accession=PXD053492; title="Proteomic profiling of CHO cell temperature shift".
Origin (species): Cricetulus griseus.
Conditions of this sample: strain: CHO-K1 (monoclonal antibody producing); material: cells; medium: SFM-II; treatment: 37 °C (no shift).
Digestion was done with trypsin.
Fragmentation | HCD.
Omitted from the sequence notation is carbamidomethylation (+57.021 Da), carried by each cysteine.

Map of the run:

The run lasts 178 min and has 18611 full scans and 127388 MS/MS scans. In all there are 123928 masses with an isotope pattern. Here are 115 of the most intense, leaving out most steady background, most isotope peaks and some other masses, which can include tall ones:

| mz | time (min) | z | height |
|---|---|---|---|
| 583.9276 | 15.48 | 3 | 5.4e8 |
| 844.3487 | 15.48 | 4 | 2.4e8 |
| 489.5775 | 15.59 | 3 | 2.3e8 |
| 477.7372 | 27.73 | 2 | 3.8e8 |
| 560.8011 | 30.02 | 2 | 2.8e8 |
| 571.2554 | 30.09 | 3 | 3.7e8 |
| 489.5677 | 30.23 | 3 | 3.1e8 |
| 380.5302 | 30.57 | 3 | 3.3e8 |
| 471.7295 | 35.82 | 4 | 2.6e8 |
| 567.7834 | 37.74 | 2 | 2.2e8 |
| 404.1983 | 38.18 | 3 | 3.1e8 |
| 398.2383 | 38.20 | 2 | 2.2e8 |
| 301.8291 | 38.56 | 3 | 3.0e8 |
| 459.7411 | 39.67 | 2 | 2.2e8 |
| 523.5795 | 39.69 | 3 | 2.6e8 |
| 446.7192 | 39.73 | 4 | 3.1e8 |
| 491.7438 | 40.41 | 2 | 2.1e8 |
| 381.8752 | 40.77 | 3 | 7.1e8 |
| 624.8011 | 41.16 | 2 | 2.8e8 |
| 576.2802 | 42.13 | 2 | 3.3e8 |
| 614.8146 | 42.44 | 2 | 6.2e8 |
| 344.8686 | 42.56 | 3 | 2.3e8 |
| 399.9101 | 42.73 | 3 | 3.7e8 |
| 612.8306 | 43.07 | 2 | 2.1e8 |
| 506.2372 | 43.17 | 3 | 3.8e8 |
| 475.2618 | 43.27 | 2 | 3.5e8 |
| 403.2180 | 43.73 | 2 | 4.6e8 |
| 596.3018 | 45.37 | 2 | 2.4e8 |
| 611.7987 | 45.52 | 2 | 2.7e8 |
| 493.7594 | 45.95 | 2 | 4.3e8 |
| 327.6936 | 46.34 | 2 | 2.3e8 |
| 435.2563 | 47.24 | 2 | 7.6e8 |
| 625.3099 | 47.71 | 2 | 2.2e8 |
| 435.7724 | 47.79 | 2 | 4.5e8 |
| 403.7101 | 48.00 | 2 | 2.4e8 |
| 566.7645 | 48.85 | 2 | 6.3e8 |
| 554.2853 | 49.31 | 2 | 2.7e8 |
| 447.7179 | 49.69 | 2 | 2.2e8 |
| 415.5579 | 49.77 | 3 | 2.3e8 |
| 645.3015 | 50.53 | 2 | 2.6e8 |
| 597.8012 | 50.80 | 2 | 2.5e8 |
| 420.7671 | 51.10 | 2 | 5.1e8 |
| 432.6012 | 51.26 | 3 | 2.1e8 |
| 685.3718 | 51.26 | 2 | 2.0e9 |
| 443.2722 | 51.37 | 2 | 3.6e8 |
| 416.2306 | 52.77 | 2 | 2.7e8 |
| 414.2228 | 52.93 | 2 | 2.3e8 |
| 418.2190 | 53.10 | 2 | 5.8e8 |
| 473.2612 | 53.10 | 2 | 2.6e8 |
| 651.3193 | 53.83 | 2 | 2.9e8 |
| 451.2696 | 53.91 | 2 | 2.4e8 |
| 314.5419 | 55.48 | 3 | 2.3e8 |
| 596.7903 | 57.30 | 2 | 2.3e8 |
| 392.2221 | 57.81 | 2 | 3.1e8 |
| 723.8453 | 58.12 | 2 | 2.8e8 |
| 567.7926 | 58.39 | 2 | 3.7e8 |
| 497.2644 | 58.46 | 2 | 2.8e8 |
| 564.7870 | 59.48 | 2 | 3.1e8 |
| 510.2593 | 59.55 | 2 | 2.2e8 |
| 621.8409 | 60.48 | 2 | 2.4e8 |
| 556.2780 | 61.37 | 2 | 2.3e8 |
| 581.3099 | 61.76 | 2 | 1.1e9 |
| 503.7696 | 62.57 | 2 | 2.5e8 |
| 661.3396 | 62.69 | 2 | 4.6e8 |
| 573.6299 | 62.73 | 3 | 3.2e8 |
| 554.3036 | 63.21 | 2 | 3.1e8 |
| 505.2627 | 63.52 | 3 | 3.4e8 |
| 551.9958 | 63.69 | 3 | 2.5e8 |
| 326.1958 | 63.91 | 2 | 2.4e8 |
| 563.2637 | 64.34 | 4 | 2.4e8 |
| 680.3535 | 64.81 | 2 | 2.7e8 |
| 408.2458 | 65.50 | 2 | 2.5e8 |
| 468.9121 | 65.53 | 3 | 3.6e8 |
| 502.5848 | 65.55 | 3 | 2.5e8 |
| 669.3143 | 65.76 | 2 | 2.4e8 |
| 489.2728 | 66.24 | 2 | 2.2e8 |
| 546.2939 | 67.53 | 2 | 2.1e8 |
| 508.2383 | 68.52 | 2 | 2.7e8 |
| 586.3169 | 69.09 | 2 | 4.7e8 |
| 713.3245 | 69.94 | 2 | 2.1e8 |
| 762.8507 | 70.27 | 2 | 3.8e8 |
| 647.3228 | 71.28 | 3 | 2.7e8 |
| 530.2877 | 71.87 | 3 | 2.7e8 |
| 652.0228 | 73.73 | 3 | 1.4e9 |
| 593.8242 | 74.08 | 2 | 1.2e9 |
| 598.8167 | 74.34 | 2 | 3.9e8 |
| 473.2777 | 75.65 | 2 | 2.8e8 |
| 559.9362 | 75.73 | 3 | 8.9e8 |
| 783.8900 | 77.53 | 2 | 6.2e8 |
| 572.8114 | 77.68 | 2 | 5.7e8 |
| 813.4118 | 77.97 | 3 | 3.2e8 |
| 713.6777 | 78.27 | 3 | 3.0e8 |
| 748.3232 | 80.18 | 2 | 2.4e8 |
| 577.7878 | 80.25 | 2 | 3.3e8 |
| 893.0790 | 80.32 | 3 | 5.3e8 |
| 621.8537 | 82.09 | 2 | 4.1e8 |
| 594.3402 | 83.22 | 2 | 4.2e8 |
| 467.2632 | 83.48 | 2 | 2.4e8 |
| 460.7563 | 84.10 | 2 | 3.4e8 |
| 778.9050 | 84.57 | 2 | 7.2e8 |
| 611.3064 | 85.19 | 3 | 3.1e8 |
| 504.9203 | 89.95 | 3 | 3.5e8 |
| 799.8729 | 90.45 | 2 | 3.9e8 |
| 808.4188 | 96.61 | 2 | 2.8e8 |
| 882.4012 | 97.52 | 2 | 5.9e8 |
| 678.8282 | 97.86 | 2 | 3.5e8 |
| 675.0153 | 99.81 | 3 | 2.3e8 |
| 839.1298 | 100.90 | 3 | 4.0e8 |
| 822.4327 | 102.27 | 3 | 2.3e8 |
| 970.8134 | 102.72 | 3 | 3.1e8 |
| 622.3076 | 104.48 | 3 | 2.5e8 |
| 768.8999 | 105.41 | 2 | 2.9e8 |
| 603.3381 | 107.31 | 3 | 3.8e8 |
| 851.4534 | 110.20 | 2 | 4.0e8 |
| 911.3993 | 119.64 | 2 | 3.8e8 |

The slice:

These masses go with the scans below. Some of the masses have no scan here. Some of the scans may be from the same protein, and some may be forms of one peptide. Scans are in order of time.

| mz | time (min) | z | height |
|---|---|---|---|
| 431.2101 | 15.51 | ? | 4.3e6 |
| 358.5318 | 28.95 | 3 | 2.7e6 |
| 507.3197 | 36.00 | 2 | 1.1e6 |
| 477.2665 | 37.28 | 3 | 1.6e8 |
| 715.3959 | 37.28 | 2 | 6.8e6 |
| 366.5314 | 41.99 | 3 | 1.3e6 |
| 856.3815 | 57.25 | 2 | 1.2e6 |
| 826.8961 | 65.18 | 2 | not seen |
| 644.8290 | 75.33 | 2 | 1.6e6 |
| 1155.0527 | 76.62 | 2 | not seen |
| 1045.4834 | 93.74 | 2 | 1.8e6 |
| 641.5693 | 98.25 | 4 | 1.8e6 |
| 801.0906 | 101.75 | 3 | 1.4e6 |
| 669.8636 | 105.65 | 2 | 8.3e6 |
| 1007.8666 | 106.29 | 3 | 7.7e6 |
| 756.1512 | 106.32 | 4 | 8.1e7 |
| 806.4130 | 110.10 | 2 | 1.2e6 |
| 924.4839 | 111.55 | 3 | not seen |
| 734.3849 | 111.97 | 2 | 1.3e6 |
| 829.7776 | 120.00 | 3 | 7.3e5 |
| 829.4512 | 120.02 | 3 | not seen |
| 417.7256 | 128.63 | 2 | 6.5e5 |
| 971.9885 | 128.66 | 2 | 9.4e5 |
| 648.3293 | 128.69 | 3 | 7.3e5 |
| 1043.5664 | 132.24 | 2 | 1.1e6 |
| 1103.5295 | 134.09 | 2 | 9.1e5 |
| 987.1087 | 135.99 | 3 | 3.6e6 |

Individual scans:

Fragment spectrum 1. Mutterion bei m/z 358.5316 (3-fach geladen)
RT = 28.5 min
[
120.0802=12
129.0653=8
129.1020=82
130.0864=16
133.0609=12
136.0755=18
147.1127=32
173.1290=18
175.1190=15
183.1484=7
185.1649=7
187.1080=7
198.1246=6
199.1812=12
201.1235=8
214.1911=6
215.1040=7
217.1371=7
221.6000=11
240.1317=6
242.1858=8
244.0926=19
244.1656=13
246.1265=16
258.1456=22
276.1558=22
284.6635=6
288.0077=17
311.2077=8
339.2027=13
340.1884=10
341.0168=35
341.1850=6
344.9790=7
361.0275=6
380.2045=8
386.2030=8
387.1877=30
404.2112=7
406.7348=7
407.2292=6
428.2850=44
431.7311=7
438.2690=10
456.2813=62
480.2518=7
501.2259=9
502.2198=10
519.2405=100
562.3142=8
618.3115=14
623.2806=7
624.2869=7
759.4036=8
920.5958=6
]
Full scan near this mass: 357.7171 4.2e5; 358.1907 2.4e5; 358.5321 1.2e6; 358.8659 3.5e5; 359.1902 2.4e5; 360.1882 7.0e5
Plausible peptides:
- KLDVVDQEK, probability 0.99
Fragment assignments: 129.1020 y1-H2O | 130.0864 y1-NH3 | 147.1127 y1 | 187.1080 int(DV-CO) | 214.1911 a2 | 215.1040 int(DV) | 242.1858 b2 | 244.0926 int(DQ) | 258.1456 y2-H2O | 276.1558 y2 | 339.2027 b3-H2O | 340.1884 b3-NH3 | 386.2030 y3-H2O | 387.1877 y3-NH3 | 404.2112 y3 | 428.2850 a4 | 438.2690 b4-H2O | 456.2813 b4 | 501.2259 y4-H2O | 519.2405 y4 | 618.3115 y5

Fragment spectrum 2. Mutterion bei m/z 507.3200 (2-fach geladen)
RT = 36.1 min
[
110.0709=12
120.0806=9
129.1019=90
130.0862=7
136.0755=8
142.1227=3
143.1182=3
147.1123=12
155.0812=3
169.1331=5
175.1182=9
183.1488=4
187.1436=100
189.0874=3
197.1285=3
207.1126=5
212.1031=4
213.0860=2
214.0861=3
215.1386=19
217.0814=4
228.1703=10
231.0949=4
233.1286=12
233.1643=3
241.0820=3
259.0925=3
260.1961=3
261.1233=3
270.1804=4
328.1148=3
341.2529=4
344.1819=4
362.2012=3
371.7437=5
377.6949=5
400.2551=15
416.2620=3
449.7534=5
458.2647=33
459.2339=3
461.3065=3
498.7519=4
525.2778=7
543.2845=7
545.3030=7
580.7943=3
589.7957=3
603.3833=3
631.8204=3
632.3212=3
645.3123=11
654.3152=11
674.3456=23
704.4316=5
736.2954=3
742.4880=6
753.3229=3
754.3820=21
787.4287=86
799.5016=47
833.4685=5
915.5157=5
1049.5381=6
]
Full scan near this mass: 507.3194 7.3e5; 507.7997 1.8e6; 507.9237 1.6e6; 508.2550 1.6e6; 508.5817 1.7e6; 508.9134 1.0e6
Plausible peptides:
- TIGPALVSKK, probability 0.90
Fragment assignments: 129.1019 y1-H2O | 130.0862 y1-NH3 | 147.1123 y1 | 187.1436 a2 | 197.1285 b2-H2O | 215.1386 b2 | 371.7437 y7²⁺ | 400.2551 y8²⁺ | 461.3065 y4 | 799.5016 y8
Probable second peptide in the scan: VKLEEQLR, 2+, precursor 507.80. Ions: 175.1182 y1 | 228.1703 b2 | 341.2529 b3 | 416.2620 y3 | 545.3030 y4 | 674.3456 y5 | 787.4287 y6

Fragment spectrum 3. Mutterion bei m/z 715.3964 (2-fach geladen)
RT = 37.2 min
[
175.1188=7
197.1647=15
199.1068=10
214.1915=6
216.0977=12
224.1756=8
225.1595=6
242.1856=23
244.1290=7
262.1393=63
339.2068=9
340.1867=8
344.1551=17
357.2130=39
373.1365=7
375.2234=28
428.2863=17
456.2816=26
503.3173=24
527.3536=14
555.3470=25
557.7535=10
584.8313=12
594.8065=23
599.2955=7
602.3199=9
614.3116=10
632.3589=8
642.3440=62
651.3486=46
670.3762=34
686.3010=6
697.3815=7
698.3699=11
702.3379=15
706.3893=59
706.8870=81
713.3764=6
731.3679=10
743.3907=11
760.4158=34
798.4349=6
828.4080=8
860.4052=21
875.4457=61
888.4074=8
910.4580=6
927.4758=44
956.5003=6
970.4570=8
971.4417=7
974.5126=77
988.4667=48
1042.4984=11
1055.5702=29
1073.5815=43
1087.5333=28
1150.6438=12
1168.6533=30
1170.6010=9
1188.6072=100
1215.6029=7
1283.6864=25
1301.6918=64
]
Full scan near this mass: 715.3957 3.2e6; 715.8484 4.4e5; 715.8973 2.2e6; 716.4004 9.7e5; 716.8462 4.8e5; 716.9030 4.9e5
Against scan 1, this peptide measures about 356.21 Da heavier. Shared peaks include that scan's b2 and b4. Moved by the same mass: scan 1's y1 to 503.3173 (y4 here), y2 to 632.3589 (y5 here), y3 to 760.4158 (y6 here), y4 to 875.4457 (y7 here), y5 to 974.5126 (y8 here).
Plausible peptides:
- KLDVVDQEKIDK, probability 0.99
Fragment assignments: 214.1915 a2 | 224.1756 b2-H2O | 225.1595 b2-NH3 | 242.1856 b2 | 244.1290 y2-H2O | 262.1393 y2 | 340.1867 b3-NH3 | 357.2130 b3 | 373.1365 int(DQE) | 375.2234 y3 | 428.2863 a4 | 456.2816 b4 | 503.3173 y4 | 527.3536 a5 | 555.3470 b5 | 584.8313 b10²⁺ | 594.8065 y10²⁺ | 632.3589 y5 | 642.3440 b11²⁺ | 651.3486 y11²⁺ | 670.3762 b6 | 706.3893 parent-H2O²⁺ | 706.8870 parent-NH3²⁺ | 743.3907 y6-NH3 | 760.4158 y6 | 798.4349 b7 | 875.4457 y7 | 910.4580 b8-NH3 | 927.4758 b8 | 956.5003 y8-H2O | 974.5126 y8 | 1055.5702 b9 | 1073.5815 y9 | 1150.6438 b10-H2O | 1168.6533 b10 | 1170.6010 y10-H2O | 1188.6072 y10 | 1283.6864 b11 | 1301.6918 y11
Probable second peptide in the scan: TNQVQEENEALR, 2+, precursor 715.85. Ions: 175.1188 y1 | 216.0977 b2 | 344.1551 b3 | 602.3199 y5 | 731.3679 y6 | 860.4052 y7 | 988.4667 y8 | 1087.5333 y9

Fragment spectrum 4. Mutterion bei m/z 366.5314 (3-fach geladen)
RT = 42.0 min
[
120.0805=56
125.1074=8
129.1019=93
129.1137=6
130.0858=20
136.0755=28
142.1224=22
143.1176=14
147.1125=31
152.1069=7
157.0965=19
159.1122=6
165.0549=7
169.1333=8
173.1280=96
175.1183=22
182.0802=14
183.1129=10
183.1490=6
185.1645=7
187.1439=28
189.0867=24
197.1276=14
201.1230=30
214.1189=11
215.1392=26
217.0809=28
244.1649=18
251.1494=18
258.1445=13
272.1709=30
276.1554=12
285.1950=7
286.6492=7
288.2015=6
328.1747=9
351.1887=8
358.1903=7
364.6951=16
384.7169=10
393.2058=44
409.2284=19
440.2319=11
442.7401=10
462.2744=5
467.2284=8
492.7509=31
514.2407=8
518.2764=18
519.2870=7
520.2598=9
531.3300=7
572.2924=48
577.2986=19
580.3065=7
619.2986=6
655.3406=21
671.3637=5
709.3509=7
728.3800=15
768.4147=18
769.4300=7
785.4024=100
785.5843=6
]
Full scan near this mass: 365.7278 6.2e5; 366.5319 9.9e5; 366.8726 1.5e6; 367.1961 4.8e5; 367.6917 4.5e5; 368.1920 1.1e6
Plausible peptides:
- LSELHLEEK, probability 0.99
Fragment assignments: 129.1019 y1-H2O | 130.0858 y1-NH3 | 147.1125 y1 | 173.1280 a2 | 183.1129 b2-H2O | 201.1230 b2 | 258.1445 y2-H2O | 276.1554 y2 | 328.1747 y5²⁺ | 384.7169 y6²⁺ | 440.2319 y7-H2O²⁺ | 467.2284 b8-H2O²⁺ | 492.7509 y8²⁺ | 518.2764 y4 | 580.3065 b5 | 655.3406 y5 | 768.4147 y6

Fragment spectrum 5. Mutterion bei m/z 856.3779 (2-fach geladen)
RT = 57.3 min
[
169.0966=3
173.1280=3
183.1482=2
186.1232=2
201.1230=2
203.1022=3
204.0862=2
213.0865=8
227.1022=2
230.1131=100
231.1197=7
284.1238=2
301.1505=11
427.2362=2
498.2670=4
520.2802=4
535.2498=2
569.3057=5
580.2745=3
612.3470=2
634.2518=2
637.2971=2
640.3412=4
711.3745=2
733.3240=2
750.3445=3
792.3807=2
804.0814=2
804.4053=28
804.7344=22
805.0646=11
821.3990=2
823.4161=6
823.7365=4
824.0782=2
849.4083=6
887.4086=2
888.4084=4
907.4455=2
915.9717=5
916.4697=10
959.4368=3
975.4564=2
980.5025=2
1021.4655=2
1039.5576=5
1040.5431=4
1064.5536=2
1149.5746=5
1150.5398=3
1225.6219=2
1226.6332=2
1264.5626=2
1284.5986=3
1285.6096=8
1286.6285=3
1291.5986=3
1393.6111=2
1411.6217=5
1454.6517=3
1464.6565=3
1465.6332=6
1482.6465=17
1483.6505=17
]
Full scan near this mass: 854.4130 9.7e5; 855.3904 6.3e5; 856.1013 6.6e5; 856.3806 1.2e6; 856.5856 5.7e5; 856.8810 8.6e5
Plausible peptides:
- YGKDATNVGDEGGFAPN, probability 0.90
Fragment assignments: 169.0966 int(AP) | 186.1232 int(GK) | 213.0865 y2-NH3 | 230.1131 y2 | 284.1238 y3-NH3 | 301.1505 y3 | 535.2498 b5 | 733.3240 b7-NH3 | 750.3445 b7 | 849.4083 b8 | 888.4084 b9-H2O | 1021.4655 b10 | 1393.6111 b14-H2O | 1411.6217 b14 | 1454.6517 a15 | 1464.6565 b15-H2O | 1465.6332 b15-NH3 | 1482.6465 b15 | 1483.6505 b15 13C

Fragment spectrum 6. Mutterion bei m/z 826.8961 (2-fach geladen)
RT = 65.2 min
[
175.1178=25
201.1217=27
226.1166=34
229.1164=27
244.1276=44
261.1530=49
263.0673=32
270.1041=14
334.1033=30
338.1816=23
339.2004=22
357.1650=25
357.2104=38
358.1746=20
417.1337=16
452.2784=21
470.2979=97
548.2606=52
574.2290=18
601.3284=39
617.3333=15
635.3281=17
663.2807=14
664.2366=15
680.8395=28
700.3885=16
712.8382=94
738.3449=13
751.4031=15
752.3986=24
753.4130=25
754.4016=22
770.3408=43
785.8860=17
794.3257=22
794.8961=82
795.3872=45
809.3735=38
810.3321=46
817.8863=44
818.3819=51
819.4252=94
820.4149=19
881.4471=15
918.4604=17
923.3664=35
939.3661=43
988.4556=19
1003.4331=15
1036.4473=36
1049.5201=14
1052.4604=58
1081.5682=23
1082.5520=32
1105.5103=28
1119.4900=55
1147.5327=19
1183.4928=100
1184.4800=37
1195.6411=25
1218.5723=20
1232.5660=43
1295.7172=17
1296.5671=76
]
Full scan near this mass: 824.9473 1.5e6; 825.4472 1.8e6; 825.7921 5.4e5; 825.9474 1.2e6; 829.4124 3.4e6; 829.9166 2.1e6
Plausible peptides:
- IDKLM(+15.99)IEMDGTENK, probability 0.55
- IDKLMIEM(+15.99)DGTENK, probability 0.45
The doubt is over which residue is modified.
Fragment assignments for the first candidate: 201.1217 a2 | 229.1164 b2 | 244.1276 y2-NH3 | 261.1530 y2 | 339.2004 b3-H2O | 357.2104 b3 | 452.2784 b4-H2O | 470.2979 b4 | 548.2606 y5 | 617.3333 b5 | 663.2807 y6 | 680.8395 y12-CH4SO²⁺ | 712.8382 y12²⁺ | 738.3449 y13-CH4SO²⁺ | 770.3408 y13²⁺ | 794.3257 y7 | 817.8863 parent-H2O²⁺ | 818.3819 parent-NH3²⁺ | 923.3664 y8 | 1036.4473 y9 | 1105.5103 b9 | 1119.4900 y10-CH4SO | 1183.4928 y10 | 1232.5660 y11-CH4SO | 1296.5671 y11

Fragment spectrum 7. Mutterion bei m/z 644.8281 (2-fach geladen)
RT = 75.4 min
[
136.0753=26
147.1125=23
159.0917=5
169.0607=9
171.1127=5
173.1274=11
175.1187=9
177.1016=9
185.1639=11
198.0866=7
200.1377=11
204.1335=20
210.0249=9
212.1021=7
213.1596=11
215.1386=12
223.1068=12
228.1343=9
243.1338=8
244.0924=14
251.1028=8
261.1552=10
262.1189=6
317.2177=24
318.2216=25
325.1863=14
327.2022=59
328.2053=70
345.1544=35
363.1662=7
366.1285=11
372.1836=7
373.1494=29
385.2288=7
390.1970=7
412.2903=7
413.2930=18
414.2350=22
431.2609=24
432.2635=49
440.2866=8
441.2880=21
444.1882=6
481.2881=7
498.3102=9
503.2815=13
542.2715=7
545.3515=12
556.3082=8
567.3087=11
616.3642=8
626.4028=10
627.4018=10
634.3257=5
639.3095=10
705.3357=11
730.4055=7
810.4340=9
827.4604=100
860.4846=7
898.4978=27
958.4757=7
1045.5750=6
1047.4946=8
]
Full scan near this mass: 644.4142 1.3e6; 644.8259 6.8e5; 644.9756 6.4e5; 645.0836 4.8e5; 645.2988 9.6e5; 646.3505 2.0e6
Plausible peptides:
- EGGFAPNILENK, probability 0.99
Fragment assignments: 147.1125 y1 | 169.0607 b2-H2O | 244.0924 b3 | 261.1552 y2 | 262.1189 int(GGF) | 325.1863 int(PNI) | 372.1836 y3-H2O | 373.1494 b4-H2O | 390.1970 y3 | 414.2350 y7²⁺ | 444.1882 b5-H2O | 503.2815 y4 | 567.3087 int(PNILE) | 616.3642 y5 | 730.4055 y6 | 810.4340 y7-NH3 | 827.4604 y7 | 898.4978 y8 | 1045.5750 y9

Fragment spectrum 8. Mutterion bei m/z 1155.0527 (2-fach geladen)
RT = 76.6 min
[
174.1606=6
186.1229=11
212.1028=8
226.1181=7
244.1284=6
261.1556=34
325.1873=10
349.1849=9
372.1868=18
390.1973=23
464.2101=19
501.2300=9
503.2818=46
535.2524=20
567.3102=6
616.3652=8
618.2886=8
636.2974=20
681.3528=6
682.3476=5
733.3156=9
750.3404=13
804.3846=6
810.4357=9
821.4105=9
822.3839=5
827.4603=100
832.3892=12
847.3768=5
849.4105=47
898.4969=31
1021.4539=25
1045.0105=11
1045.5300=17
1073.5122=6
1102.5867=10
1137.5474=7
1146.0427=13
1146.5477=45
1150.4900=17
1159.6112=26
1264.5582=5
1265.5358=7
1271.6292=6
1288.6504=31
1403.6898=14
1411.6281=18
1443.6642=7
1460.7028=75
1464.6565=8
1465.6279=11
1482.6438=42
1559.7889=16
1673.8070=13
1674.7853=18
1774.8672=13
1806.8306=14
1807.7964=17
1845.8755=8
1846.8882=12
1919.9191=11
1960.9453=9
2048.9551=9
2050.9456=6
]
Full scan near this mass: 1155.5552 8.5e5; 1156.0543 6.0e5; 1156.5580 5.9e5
Compared with scan 5, this peptide measures about 597.35 Da heavier. Recurring here: scan 5's b5, b7, b8, b10, b14 and b15. Moved by the same mass: scan 5's y2 to 827.4603 (y7 here), y3 to 898.4969 (y8 here).
Plausible peptides:
- YGKDATNVGDEGGFAPNILENK, probability 0.99
Fragment assignments: 186.1229 int(GK) | 212.1028 int(PN) | 244.1284 y2-NH3 | 261.1556 y2 | 325.1873 int(PNI) | 349.1849 b3 | 372.1868 y3-H2O | 390.1973 y3 | 464.2101 b4 | 503.2818 y4 | 535.2524 b5 | 567.3102 int(PNILE) | 616.3652 y5 | 618.2886 b6-H2O | 636.2974 b6 | 681.3528 int(PNILEN) | 733.3156 b7-NH3 | 750.3404 b7 | 810.4357 y7-NH3 | 821.4105 a8 | 827.4603 y7 | 832.3892 b8-NH3 | 847.3768 b17²⁺ | 849.4105 b8 | 898.4969 y8 | 1021.4539 b10 | 1045.0105 y20²⁺ | 1073.5122 y21²⁺ | 1102.5867 y10 | 1146.0427 parent-H2O²⁺ | 1146.5477 parent-NH3²⁺ | 1150.4900 b11 | 1159.6112 y11 | 1264.5582 b13 | 1271.6292 y12-NH3 | 1288.6504 y12 | 1403.6898 y13 | 1411.6281 b14 | 1443.6642 y14-NH3 | 1460.7028 y14 | 1464.6565 b15-H2O | 1465.6279 b15-NH3 | 1482.6438 b15 | 1559.7889 y15 | 1673.8070 y16 | 1774.8672 y17 | 1806.8306 b18 | 1845.8755 y18 | 1846.8882 y18 13C | 1919.9191 b19 | 1960.9453 y19 | 2048.9551 b20

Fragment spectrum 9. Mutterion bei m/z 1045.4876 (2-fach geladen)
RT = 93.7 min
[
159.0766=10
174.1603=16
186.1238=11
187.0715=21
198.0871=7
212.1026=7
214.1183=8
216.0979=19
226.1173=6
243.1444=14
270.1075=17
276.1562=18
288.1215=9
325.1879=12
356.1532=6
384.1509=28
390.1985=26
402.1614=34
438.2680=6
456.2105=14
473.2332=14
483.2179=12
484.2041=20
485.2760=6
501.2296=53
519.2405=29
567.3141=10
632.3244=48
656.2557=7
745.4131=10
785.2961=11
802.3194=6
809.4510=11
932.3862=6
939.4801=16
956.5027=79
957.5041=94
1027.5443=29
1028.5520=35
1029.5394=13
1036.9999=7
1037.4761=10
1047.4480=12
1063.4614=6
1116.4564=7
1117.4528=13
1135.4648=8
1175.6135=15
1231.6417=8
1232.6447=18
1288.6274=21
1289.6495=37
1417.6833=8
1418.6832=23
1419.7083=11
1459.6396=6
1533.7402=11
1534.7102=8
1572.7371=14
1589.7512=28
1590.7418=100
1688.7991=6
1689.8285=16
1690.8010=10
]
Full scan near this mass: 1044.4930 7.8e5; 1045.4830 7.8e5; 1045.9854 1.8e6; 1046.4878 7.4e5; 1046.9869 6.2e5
Plausible peptides:
- DATNVGDEGGFAPNILENKE, probability 0.99
Fragment assignments: 159.0766 a2 | 186.1238 int(NV-CO) | 187.0715 b2 | 198.0871 int(TN-H2O) | 212.1026 int(PN) | 214.1183 int(NV) | 216.0979 int(TN) | 243.1444 int(NK) | 270.1075 b3-H2O | 276.1562 y2 | 288.1215 b3 | 325.1879 int(PNI) | 384.1509 b4-H2O | 390.1985 y3 | 402.1614 b4 | 438.2680 int(PNIL) | 473.2332 a5 | 483.2179 b5-H2O | 484.2041 b5-NH3 | 501.2296 b5 | 519.2405 y4 | 567.3141 int(PNILE) | 632.3244 y5 | 656.2557 b7-NH3 | 745.4131 y6 | 785.2961 b8-NH3 | 802.3194 b8 | 939.4801 y8-NH3 | 956.5027 y8 | 957.5041 y8 13C | 1027.5443 y9 | 1028.5520 y9 13C | 1116.4564 b12-H2O | 1117.4528 b12-NH3 | 1231.6417 y11 | 1288.6274 y12 | 1417.6833 y13 | 1572.7371 y15-NH3 | 1589.7512 y15 | 1688.7991 y16

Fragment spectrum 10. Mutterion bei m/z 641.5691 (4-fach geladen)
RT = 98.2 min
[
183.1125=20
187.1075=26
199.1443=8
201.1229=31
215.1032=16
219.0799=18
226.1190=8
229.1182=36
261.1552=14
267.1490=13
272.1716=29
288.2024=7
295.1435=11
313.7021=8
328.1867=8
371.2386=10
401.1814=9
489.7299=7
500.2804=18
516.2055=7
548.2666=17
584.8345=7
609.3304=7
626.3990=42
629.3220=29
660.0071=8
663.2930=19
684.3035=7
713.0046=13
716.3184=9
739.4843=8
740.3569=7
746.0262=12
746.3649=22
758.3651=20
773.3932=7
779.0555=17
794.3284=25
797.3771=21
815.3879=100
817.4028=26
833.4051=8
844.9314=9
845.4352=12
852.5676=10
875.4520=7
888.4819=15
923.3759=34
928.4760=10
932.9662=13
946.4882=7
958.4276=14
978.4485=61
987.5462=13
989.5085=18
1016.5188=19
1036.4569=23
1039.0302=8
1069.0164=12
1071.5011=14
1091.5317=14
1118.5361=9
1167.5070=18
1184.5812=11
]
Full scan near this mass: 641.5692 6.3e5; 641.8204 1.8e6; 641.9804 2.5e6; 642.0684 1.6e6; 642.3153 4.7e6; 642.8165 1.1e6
Plausible peptides:
- LDVVDQEKIDKLMIEMDGTENK, probability 0.99
Fragment assignments: 201.1229 a2 | 229.1182 b2 | 261.1552 y2 | 328.1867 b3 | 548.2666 y5 | 663.2930 y6 | 713.0046 y18³⁺ | 746.0262 y19³⁺ | 746.3649 y19³⁺ 13C | 779.0555 y20³⁺ | 794.3284 y7 | 817.4028 y21³⁺ | 923.3759 y8 | 1036.4569 y9 | 1069.0164 y18²⁺ | 1118.5361 y19²⁺ | 1167.5070 y10
Probable second peptide in the scan: EGPYSISVLYGEEEVPR, 3+, precursor 641.98. Ions: 272.1716 y2 | 371.2386 y3 | 500.2804 y4 | 629.3220 y5 | 758.3651 y6 | 815.3879 y7 | 833.4051 b8 | 946.4882 b9 | 978.4485 y8 | 1091.5317 y9

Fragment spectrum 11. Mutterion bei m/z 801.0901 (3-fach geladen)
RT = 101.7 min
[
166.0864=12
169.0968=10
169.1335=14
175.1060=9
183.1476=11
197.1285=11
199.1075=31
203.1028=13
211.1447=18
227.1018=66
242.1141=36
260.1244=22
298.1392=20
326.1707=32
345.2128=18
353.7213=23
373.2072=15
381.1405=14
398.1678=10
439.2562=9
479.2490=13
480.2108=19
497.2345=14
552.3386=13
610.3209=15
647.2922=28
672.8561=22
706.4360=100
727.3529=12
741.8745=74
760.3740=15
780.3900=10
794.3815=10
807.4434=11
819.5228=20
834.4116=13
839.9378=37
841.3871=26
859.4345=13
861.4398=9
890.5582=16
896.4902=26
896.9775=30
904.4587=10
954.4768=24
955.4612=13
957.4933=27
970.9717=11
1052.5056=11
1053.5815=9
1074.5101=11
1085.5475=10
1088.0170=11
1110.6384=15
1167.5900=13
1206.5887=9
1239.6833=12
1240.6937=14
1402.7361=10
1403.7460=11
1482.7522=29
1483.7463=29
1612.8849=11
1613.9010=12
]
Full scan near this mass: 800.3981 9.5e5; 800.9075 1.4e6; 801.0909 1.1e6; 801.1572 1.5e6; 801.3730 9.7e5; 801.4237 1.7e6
Plausible peptides:
- GNPEVILPVPAFNVINGGSHAGNK, probability 0.90
Fragment assignments: 326.1707 int(PEV) | 381.1405 b4-NH3 | 398.1678 b4 | 439.2562 int(PEVI) | 480.2108 b5-NH3 | 497.2345 b5 | 552.3386 int(PEVIL) | 610.3209 b6 | 727.3529 y8 | 741.8745 y15²⁺ | 839.9378 y17²⁺ | 841.3871 y9 | 896.4902 y18²⁺ | 954.4768 y10 | 1167.5900 y12 | 1482.7522 y15 | 1483.7463 y15 13C

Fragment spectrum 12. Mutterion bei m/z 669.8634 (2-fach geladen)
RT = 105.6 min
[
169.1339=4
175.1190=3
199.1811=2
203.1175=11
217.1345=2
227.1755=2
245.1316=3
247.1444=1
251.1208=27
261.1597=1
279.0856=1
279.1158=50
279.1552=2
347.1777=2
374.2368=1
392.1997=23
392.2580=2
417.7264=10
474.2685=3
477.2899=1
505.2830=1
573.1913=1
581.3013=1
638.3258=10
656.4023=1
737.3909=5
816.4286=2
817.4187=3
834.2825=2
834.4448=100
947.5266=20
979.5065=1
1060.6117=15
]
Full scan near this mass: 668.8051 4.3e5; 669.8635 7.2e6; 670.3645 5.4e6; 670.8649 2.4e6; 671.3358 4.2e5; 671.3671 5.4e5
Plausible peptides:
- FMILPVGASTFR, probability 0.99
Fragment assignments: 175.1190 y1 | 199.1811 int(IL-CO) | 217.1345 int(MI-CO) | 227.1755 int(IL) | 245.1316 int(MI) | 251.1208 a2 | 279.1158 b2 | 392.1997 b3 | 417.7264 y8²⁺ | 474.2685 y9²⁺ | 477.2899 a4 | 505.2830 b4 | 581.3013 y5 | 638.3258 y6 | 737.3909 y7 | 816.4286 y8-H2O | 817.4187 y8-NH3 | 834.4448 y8 | 947.5266 y9 | 1060.6117 y10

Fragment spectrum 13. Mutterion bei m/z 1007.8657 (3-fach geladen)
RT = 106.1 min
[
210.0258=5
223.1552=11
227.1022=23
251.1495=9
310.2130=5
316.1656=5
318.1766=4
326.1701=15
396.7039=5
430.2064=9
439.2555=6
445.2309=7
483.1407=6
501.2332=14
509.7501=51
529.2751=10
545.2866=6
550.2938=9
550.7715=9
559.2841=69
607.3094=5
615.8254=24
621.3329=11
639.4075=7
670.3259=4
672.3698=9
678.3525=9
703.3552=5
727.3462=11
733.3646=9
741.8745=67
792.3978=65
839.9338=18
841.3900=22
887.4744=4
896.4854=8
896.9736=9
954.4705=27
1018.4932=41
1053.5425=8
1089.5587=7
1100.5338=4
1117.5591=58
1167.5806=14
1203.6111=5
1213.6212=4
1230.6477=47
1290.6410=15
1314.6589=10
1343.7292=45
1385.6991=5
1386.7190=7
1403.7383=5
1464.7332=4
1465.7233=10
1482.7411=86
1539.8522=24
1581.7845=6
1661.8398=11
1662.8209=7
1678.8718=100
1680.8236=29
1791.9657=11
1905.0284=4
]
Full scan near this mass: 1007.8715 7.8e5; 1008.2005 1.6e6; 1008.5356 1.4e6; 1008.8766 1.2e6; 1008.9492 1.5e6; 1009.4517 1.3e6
Compared with scan 11, this peptide measures about 620.33 Da heavier. Shared peaks include scan 11's y8, y9, y10, y12, y15, y15²⁺, y17²⁺ and y18²⁺. Shifted by that mass: scan 11's b4 to 1018.4932 (b10 here), b5 to 1117.5591 (b11 here), b6 to 1230.6477 (b12 here).
Plausible peptides:
- HIADLAGNPEVILPVPAFNVINGGSHAGNK, probability 0.99
Fragment assignments: 223.1552 a2 | 227.1022 int(PE) | 251.1495 b2 | 310.2130 int(LPV) | 316.1656 int(PAF) | 318.1766 y3 | 326.1701 int(PEV) | 396.7039 b8²⁺ | 430.2064 int(PAFN) | 439.2555 int(PEVI) | 445.2309 b9²⁺ | 501.2332 b10-NH3²⁺ | 509.7501 b10²⁺ | 529.2751 int(PAFNV) | 550.2938 b5 | 550.7715 b11-NH3²⁺ | 559.2841 b11²⁺ | 607.3094 b12-NH3²⁺ | 615.8254 b12²⁺ | 621.3329 b6 | 670.3259 y7 | 672.3698 b13²⁺ | 678.3525 b7 | 727.3462 y8 | 733.3646 y15-NH3²⁺ | 741.8745 y15²⁺ | 792.3978 b8 | 839.9338 y17²⁺ | 841.3900 y9 | 887.4744 y18-H2O²⁺ | 896.4854 y18²⁺ | 954.4705 y10 | 1018.4932 b10 | 1053.5425 y11 | 1100.5338 b11-NH3 | 1117.5591 b11 | 1167.5806 y12 | 1213.6212 b12-NH3 | 1230.6477 b12 | 1314.6589 y13 | 1343.7292 b13 | 1385.6991 y14 | 1464.7332 y15-H2O | 1465.7233 y15-NH3 | 1482.7411 y15 | 1539.8522 b15 | 1661.8398 y17-NH3 | 1678.8718 y17 | 1905.0284 y19

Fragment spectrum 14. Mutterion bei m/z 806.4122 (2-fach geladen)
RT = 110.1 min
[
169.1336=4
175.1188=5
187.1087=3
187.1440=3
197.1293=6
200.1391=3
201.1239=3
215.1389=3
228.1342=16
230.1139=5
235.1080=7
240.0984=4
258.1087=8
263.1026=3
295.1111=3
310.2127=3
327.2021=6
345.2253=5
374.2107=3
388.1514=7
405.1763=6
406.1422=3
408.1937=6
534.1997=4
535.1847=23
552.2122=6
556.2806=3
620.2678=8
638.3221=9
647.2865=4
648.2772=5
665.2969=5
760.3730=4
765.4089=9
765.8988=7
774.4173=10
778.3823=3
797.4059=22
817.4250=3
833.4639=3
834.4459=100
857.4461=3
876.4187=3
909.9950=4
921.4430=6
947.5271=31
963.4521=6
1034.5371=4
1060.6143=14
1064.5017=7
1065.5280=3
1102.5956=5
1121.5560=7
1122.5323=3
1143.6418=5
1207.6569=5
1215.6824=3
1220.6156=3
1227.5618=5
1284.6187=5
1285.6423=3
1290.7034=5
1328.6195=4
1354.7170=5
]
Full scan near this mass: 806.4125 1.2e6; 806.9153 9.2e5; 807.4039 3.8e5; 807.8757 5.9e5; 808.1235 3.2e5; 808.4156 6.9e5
Compared with scan 12, the neutral mass is about 273.10 Da heavier. Shared peaks include scan 12's y1, y6, y8, y9 and y10. Moved by the same mass: that scan's b2 to 552.2122 (b4 here), b3 to 665.2969 (b5 here), b4 to 778.3823 (b6 here).
Plausible peptides:
- QEFM(+15.99)ILPVGASTFR, probability 0.99
Fragment assignments: 169.1336 int(PV-CO) | 175.1188 y1 | 197.1293 int(PV) | 228.1342 int(VGA) | 230.1139 a2 | 240.0984 b2-H2O | 258.1087 b2 | 295.1111 int(FM(+15.99)) | 310.2127 int(LPV) | 374.2107 int(M(+15.99)IL) | 388.1514 b3-NH3 | 405.1763 b3 | 408.1937 int(FM(+15.99)I) | 534.1997 b4-H2O | 535.1847 b4-NH3 | 552.2122 b4 | 638.3221 y6 | 647.2865 b5-H2O | 665.2969 b5 | 760.3730 b6-H2O | 774.4173 parent-CH4SO²⁺ | 778.3823 b6 | 797.4059 parent-H2O²⁺ | 817.4250 y8-NH3 | 834.4459 y8 | 947.5271 y9 | 1060.6143 y10 | 1207.6569 y11 | 1354.7170 y12

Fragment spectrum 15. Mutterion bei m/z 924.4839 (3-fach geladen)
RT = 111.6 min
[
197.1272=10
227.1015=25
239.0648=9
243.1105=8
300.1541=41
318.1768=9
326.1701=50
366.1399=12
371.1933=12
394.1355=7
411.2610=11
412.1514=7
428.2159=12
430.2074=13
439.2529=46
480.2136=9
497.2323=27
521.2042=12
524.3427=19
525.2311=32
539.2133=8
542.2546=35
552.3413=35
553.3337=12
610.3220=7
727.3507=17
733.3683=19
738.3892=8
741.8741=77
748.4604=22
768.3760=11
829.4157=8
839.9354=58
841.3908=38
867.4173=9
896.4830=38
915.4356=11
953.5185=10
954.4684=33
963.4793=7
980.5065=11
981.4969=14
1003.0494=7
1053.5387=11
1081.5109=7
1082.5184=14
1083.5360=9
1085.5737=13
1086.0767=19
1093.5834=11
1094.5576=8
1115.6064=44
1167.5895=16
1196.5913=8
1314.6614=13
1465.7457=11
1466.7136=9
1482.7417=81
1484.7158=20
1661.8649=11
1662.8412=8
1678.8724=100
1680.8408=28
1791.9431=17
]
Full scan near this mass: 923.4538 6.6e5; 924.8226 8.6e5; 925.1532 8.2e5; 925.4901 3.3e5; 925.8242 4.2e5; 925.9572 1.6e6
Compared with scan 13, the neutral mass is about 250.15 Da lighter. The peaks in common include that scan's y11, y12, y13, y15, y15²⁺, y17, y17²⁺ and y18²⁺. Moved by the same mass: that scan's b5 to 300.1541 (b3 here), b6 to 371.1933 (b4 here), b7 to 428.2159 (b5 here), b8 to 542.2546 (b6 here), b11 to 867.4173 (b9 here).
Plausible peptides:
- ADLAGNPEVILPVPAFNVINGGSHAGNK, probability 0.99
Fragment assignments: 197.1272 int(PV) | 227.1015 int(PE) | 243.1105 int(AGN) | 300.1541 b3 | 318.1768 y3 | 326.1701 int(PEV) | 371.1933 b4 | 428.2159 b5 | 430.2074 int(PAFN) | 439.2529 int(PEVI) | 525.2311 b6-NH3 | 542.2546 b6 | 552.3413 int(PEVIL) | 727.3507 y8 | 733.3683 y15-NH3²⁺ | 741.8741 y15²⁺ | 839.9354 y17²⁺ | 841.3908 y9 | 867.4173 b9 | 896.4830 y18²⁺ | 954.4684 y10 | 963.4793 b10-NH3 | 980.5065 b10 | 1053.5387 y11 | 1093.5834 b11 | 1115.6064 y22²⁺ | 1167.5895 y12 | 1314.6614 y13 | 1465.7457 y15-NH3 | 1482.7417 y15 | 1661.8649 y17-NH3 | 1678.8724 y17 | 1791.9431 y18

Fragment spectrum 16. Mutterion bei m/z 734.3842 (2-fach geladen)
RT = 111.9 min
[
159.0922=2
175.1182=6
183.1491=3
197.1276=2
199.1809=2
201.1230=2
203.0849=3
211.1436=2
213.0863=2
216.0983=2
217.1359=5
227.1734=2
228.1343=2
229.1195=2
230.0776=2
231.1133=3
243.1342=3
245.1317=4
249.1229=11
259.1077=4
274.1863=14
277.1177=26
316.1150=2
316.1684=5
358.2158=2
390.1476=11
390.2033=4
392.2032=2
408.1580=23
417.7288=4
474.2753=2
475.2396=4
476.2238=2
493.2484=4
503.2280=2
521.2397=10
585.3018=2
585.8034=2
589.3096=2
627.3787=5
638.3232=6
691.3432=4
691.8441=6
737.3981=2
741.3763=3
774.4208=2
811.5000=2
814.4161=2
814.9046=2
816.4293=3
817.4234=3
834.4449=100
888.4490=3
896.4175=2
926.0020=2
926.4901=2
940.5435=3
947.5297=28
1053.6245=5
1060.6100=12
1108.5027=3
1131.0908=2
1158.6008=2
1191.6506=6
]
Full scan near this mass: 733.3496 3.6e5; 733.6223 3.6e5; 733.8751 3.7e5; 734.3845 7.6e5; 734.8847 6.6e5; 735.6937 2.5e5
Against scan 12, the neutral mass is about 129.04 Da heavier. Recurring here: scan 12's y1, y6, y7, y8, y8²⁺, y9 and y10. Moved by the same mass: that scan's b2 to 408.1580 (b3 here), b3 to 521.2397 (b4 here).
Plausible peptides:
- EFMILPVGASTFR, probability 0.99
Fragment assignments: 175.1182 y1 | 183.1491 int(LP-CO) | 197.1276 int(PV) | 199.1809 int(IL-CO) | 211.1436 int(LP) | 216.0983 int(GAS) | 217.1359 int(MI-CO) | 227.1734 int(IL) | 228.1343 int(VGA) | 245.1317 int(MI) | 249.1229 a2 | 259.1077 b2-H2O | 277.1177 b2 | 358.2158 int(MIL) | 390.1476 b3-H2O | 408.1580 b3 | 417.7288 y8²⁺ | 493.2484 a4 | 503.2280 b4-H2O | 521.2397 b4 | 638.3232 y6 | 737.3981 y7 | 816.4293 y8-H2O | 817.4234 y8-NH3 | 834.4449 y8 | 947.5297 y9 | 1060.6100 y10 | 1191.6506 y11

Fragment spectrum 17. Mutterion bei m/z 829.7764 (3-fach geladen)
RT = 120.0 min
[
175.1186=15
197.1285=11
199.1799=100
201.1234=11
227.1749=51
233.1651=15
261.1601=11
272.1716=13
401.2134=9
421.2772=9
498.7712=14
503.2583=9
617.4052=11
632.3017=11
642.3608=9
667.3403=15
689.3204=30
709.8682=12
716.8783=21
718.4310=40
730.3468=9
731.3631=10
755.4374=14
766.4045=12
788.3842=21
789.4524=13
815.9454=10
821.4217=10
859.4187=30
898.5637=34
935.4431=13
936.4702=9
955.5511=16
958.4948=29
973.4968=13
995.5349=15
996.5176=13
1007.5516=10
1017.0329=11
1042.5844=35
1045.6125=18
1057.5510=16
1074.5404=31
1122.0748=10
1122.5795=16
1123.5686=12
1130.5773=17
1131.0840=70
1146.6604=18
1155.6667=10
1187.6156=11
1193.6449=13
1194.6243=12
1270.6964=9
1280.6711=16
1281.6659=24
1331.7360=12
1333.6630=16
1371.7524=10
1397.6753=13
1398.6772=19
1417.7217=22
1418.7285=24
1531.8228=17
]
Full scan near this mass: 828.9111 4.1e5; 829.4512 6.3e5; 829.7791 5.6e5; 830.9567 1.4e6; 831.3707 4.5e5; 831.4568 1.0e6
Plausible peptides:
- IILDSSEVVIHSADAFAPVAYLR picked at isotope +1, probability 0.90
Fragment assignments: 175.1186 y1 | 199.1799 a2 | 227.1749 b2 | 718.4310 y6 | 789.4524 y7 | 1007.5516 y9 | 1122.0748 y21-NH3²⁺ | 1122.5795 y10 | 1130.5773 y21²⁺ | 1131.0840 y21²⁺ 13C | 1193.6449 y11 | 1280.6711 y12 | 1281.6659 y12 13C | 1417.7217 y13 | 1418.7285 y13 13C

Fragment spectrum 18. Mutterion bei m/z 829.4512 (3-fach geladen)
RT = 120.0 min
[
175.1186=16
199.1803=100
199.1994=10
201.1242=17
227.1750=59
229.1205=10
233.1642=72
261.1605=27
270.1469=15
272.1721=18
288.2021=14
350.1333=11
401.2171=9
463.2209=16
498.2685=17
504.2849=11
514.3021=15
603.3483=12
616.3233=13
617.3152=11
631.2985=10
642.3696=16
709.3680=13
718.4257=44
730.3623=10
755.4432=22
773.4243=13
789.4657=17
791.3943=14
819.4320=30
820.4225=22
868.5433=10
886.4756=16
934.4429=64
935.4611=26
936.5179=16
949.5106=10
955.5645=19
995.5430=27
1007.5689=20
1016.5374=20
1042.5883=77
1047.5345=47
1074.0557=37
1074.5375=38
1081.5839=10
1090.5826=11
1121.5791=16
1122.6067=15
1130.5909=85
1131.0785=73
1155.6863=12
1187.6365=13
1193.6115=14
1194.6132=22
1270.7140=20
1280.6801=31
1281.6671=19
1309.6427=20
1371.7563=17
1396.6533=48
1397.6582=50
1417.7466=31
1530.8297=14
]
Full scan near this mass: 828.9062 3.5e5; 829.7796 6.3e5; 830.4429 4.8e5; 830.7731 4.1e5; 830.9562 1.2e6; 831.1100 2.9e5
Plausible peptides:
- IILDSSEVVIHSADAFAPVAYLR, probability 0.90
Fragment assignments: 175.1186 y1 | 199.1803 a2 | 227.1750 b2 | 288.2021 y2 | 504.2849 y9²⁺ | 709.3680 y13²⁺ | 718.4257 y6 | 789.4657 y7 | 936.5179 y8 | 1007.5689 y9 | 1016.5374 y19²⁺ | 1074.0557 y20²⁺ | 1121.5791 y21-H2O²⁺ | 1122.6067 y10 | 1130.5909 y21²⁺ | 1193.6115 y11 | 1280.6801 y12 | 1417.7466 y13 | 1530.8297 y14
Probable second peptide in the scan: SSLTDISSLLQIEPR, 2+, precursor 829.95. Ions: 272.1721 y2 | 401.2171 y3 | 514.3021 y4 | 617.3152 b6 | 755.4432 y6 | 955.5645 y8 | 1042.5883 y9 | 1155.6863 y10 | 1270.7140 y11 | 1371.7563 y12

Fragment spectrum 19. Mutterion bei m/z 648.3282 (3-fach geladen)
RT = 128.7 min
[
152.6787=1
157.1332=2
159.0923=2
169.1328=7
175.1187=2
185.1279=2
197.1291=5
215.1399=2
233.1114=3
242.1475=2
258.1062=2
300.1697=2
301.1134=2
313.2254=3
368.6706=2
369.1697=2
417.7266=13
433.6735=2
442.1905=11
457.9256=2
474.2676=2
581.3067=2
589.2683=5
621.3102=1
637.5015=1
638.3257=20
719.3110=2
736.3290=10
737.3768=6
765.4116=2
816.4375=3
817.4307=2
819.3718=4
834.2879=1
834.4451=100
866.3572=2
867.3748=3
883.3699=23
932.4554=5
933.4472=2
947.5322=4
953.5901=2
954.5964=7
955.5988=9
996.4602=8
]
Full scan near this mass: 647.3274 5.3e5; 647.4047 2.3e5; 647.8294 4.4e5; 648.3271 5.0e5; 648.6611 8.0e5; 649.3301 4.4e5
Compared with scan 14, this peptide measures about 331.15 Da heavier. Shared peaks include that scan's y1, y6, y8 and y9. Shifted by that mass: that scan's b2 to 589.2683 (b5 here), b3 to 736.3290 (b6 here), b4 to 883.3699 (b7 here), b5 to 996.4602 (b8 here).
Plausible peptides:
- LAM(+15.99)QEFM(+15.99)ILPVGASTFR, probability 0.99
Fragment assignments: 157.1332 a2 | 169.1328 int(PV-CO) | 175.1187 y1 | 185.1279 b2 | 197.1291 int(PV) | 258.1062 int(QE) | 417.7266 y8²⁺ | 474.2676 y9²⁺ | 581.3067 y5 | 589.2683 b5 | 638.3257 y6 | 719.3110 b6-NH3 | 736.3290 b6 | 816.4375 y8-H2O | 817.4307 y8-NH3 | 819.3718 b7-CH4SO | 834.4451 y8 | 883.3699 b7 | 932.4554 b8-CH4SO | 947.5322 y9 | 996.4602 b8

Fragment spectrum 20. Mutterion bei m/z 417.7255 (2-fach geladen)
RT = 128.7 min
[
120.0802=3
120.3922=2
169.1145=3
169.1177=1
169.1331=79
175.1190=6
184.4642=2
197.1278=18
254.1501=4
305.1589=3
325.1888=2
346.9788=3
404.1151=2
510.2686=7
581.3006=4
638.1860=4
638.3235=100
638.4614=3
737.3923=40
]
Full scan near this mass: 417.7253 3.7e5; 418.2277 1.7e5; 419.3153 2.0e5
Relative to scan 12, the neutral mass is about 504.28 Da lighter. Shared peaks include that scan's y1, y5, y6 and y7.
Plausible peptides:
- PVGASTFR, probability 0.99
Fragment assignments: 120.0802 imm. F | 169.1331 a2 | 175.1190 y1 | 197.1278 b2 | 254.1501 b3 | 305.1589 y2-NH3 | 325.1888 b4 | 510.2686 y4 | 581.3006 y5 | 638.3235 y6 | 737.3923 y7

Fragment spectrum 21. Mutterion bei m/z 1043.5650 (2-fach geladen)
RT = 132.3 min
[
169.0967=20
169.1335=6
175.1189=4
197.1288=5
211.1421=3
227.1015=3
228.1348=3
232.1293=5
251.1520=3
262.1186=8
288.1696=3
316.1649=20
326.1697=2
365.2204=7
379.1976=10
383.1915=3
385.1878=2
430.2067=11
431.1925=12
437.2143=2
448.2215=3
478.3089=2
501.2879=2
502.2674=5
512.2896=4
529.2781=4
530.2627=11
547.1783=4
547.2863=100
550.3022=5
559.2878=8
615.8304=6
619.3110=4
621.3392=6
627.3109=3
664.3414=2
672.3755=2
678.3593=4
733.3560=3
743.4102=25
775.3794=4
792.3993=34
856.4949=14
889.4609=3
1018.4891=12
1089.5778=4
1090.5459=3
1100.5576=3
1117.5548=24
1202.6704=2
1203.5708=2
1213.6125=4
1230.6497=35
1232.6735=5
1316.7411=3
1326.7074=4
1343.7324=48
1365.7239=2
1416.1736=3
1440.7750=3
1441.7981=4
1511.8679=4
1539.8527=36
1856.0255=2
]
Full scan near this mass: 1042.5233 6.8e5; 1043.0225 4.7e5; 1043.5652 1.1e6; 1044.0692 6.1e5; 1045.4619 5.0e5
Compared with scan 13, the neutral mass is about 935.46 Da lighter. The peaks in common include scan 13's b10, b11, b11²⁺, b12, b12²⁺, b13, b13²⁺ and b15. Moved by the same mass: scan 13's y13 to 379.1976 (y3 here), y15 to 547.2863 (y5 here), y17 to 743.4102 (y7 here).
Plausible peptides:
- HIADLAGNPEVILPVPAFNV, probability 0.99
Fragment assignments: 169.0967 int(PA) | 169.1335 int(PV-CO) | 197.1288 int(PV) | 227.1015 int(PE) | 232.1293 y2 | 251.1520 b2 | 262.1186 int(FN) | 316.1649 int(PAF) | 326.1697 int(PEV) | 365.2204 int(PVPA) | 379.1976 y3 | 430.2067 int(PAFN) | 437.2143 b4 | 512.2896 int(PVPAF) | 530.2627 y5-NH3 | 547.2863 y5 | 550.3022 b5 | 559.2878 b11²⁺ | 615.8304 b12²⁺ | 621.3392 b6 | 672.3755 b13²⁺ | 678.3593 b7 | 743.4102 y7 | 775.3794 b8-NH3 | 792.3993 b8 | 856.4949 y8 | 889.4609 b9 | 1018.4891 b10 | 1089.5778 a11 | 1100.5576 b11-NH3 | 1117.5548 b11 | 1213.6125 b12-NH3 | 1230.6497 b12 | 1326.7074 b13-NH3 | 1343.7324 b13 | 1440.7750 b14 | 1511.8679 a15 | 1539.8527 b15

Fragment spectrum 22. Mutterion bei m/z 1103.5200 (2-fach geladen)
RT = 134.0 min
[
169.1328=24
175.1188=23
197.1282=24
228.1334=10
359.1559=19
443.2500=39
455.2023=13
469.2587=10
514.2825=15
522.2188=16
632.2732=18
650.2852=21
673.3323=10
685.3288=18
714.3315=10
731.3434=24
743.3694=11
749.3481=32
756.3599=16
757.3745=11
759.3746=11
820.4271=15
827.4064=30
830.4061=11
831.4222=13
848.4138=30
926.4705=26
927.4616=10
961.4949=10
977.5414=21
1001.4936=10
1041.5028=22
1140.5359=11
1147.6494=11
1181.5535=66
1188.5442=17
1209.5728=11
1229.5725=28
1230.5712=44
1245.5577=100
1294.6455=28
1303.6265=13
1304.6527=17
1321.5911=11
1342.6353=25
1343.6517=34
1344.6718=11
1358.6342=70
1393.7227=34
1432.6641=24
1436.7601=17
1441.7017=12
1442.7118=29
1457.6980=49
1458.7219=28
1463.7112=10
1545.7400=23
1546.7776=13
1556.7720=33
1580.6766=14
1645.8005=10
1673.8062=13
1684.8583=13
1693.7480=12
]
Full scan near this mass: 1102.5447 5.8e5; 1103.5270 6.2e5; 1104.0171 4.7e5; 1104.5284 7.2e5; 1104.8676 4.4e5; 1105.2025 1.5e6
Plausible peptides:
- AGYTEQVVIGM(+15.99)DVAASEFFR, probability 0.99
Fragment assignments: 175.1188 y1 | 228.1334 int(QV) | 359.1559 int(TEQ) | 469.2587 y3 | 522.2188 b5 | 632.2732 b6-H2O | 650.2852 b6 | 685.3288 y5 | 731.3434 b7-H2O | 749.3481 b7 | 756.3599 y6 | 827.4064 y7 | 830.4061 b8-H2O | 848.4138 b8 | 926.4705 y8 | 961.4949 b9 | 1001.4936 b10-NH3 | 1041.5028 y9 | 1181.5535 y11-CH4SO | 1188.5442 y10 | 1245.5577 y11 | 1294.6455 y12-CH4SO | 1358.6342 y12 | 1432.6641 b14-H2O | 1457.6980 y13 | 1556.7720 y14 | 1673.8062 b17-CH4SO | 1684.8583 y15

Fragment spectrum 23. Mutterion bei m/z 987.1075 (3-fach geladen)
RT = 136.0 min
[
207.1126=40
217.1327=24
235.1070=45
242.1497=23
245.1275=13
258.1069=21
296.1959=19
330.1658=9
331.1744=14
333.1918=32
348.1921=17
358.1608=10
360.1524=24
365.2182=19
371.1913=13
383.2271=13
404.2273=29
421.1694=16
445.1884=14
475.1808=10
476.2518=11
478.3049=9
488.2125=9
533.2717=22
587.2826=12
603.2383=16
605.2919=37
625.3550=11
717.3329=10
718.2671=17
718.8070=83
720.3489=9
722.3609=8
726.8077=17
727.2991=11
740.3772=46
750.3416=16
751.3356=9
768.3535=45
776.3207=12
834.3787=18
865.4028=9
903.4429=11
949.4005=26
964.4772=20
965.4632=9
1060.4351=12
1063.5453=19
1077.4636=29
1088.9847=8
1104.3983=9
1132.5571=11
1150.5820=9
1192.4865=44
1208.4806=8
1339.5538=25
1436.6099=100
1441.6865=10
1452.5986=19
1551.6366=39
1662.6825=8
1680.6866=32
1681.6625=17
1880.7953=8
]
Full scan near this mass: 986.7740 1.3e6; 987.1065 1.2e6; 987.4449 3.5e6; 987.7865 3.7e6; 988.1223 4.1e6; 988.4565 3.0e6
Plausible peptides:
- SYIQEYPVVSIEDPFDQDDWEAWK, probability 0.99
Fragment assignments: 296.1959 int(PVV) | 330.1658 int(SIE) | 333.1918 y2 | 358.1608 int(IED) | 360.1524 int(DPF) | 371.1913 int(IQE) | 383.2271 int(PVVS) | 404.2273 y3 | 421.1694 int(QEY) | 475.1808 int(DPFD) | 488.2125 int(PFDQ) | 533.2717 y4 | 603.2383 int(PFDQD) | 625.3550 int(PVVSIE) | 718.2671 int(PFDQDD) | 718.8070 y11²⁺ | 776.3207 y12²⁺ | 834.3787 y6 | 949.4005 y7 | 1060.4351 y8-NH3 | 1077.4636 y8 | 1192.4865 y9 | 1339.5538 y10 | 1436.6099 y11 | 1551.6366 y12 | 1662.6825 y13-H2O | 1680.6866 y13 | 1880.7953 y15

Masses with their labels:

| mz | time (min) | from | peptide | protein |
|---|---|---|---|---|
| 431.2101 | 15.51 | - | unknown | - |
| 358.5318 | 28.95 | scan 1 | KLDVVDQEK | phosphopyruvate hydratase (A0A9J7JD91) |
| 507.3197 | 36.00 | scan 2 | TIGPALVSKK | phosphopyruvate hydratase (A0A9J7JD91) |
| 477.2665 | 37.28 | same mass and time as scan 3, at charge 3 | KLDVVDQEKIDK | phosphopyruvate hydratase (A0A9J7JD91) |
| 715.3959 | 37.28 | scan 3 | KLDVVDQEKIDK | phosphopyruvate hydratase (A0A9J7JD91) |
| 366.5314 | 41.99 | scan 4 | LSELHLEEK | Dph6 |
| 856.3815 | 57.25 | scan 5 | YGKDATNVGDEGGFAPN | phosphopyruvate hydratase (A0A9J7JD91) |
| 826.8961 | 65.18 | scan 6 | IDKLM(+15.99)IEMDGTENK (site uncertain) | phosphopyruvate hydratase (A0A9J7JD91) |
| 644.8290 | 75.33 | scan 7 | EGGFAPNILENK | phosphopyruvate hydratase (A0A9J7JD91) |
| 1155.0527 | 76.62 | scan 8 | YGKDATNVGDEGGFAPNILENK | phosphopyruvate hydratase (A0A9J7JD91) |
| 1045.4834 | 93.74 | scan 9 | DATNVGDEGGFAPNILENKE | phosphopyruvate hydratase (A0A9J7JD91) |
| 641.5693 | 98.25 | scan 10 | LDVVDQEKIDKLMIEMDGTENK | phosphopyruvate hydratase (A0A9J7JD91) |
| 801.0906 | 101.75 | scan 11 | GNPEVILPVPAFNVINGGSHAGNK | phosphopyruvate hydratase (A0A9J7JD91) |
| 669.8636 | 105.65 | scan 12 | FMILPVGASTFR | phosphopyruvate hydratase (A0A9J7JD91) |
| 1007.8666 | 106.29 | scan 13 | HIADLAGNPEVILPVPAFNVINGGSHAGNK | phosphopyruvate hydratase (A0A9J7JD91) |
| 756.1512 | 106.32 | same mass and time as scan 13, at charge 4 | HIADLAGNPEVILPVPAFNVINGGSHAGNK | phosphopyruvate hydratase (A0A9J7JD91) |
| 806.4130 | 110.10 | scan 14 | QEFM(+15.99)ILPVGASTFR | phosphopyruvate hydratase (A0A9J7JD91) |
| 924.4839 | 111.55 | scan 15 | ADLAGNPEVILPVPAFNVINGGSHAGNK | phosphopyruvate hydratase (A0A9J7JD91) |
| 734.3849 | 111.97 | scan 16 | EFMILPVGASTFR | phosphopyruvate hydratase (A0A9J7JD91) |
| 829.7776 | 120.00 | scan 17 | IILDSSEVVIHSADAFAPVAYLR picked at isotope +1 | Dph6 |
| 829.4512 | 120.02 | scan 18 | IILDSSEVVIHSADAFAPVAYLR | Dph6 |
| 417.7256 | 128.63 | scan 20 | PVGASTFR | phosphopyruvate hydratase (A0A9J7JD91) |
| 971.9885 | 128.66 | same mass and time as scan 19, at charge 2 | LAM(+15.99)QEFM(+15.99)ILPVGASTFR | phosphopyruvate hydratase (A0A9J7JD91) |
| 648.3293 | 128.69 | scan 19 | LAM(+15.99)QEFM(+15.99)ILPVGASTFR | phosphopyruvate hydratase (A0A9J7JD91) |
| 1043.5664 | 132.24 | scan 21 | HIADLAGNPEVILPVPAFNV | phosphopyruvate hydratase (A0A9J7JD91) |
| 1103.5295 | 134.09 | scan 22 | AGYTEQVVIGM(+15.99)DVAASEFFR | phosphopyruvate hydratase (A0A9J7JD91) |
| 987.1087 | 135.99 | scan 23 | SYIQEYPVVSIEDPFDQDDWEAWK | a variant or close relative of phosphopyruvate hydratase (A0A9J7JD91) |

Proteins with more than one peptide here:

- Scans 1, 2, 3, 5, 6, 7, 8, 9, 10, 11, 12, 13, 14, 15, 16, 19, 20, 21, 22 and 23: 20 peptides of phosphopyruvate hydratase (LOC113830659, A0A9J7JD91) or of its close relatives.
- Scans 4, 17 and 18: 2 peptides of Diphthine--ammonia ligase (Dph6, G3H5P7). These scans cover residues 219-250 of its 267 residues.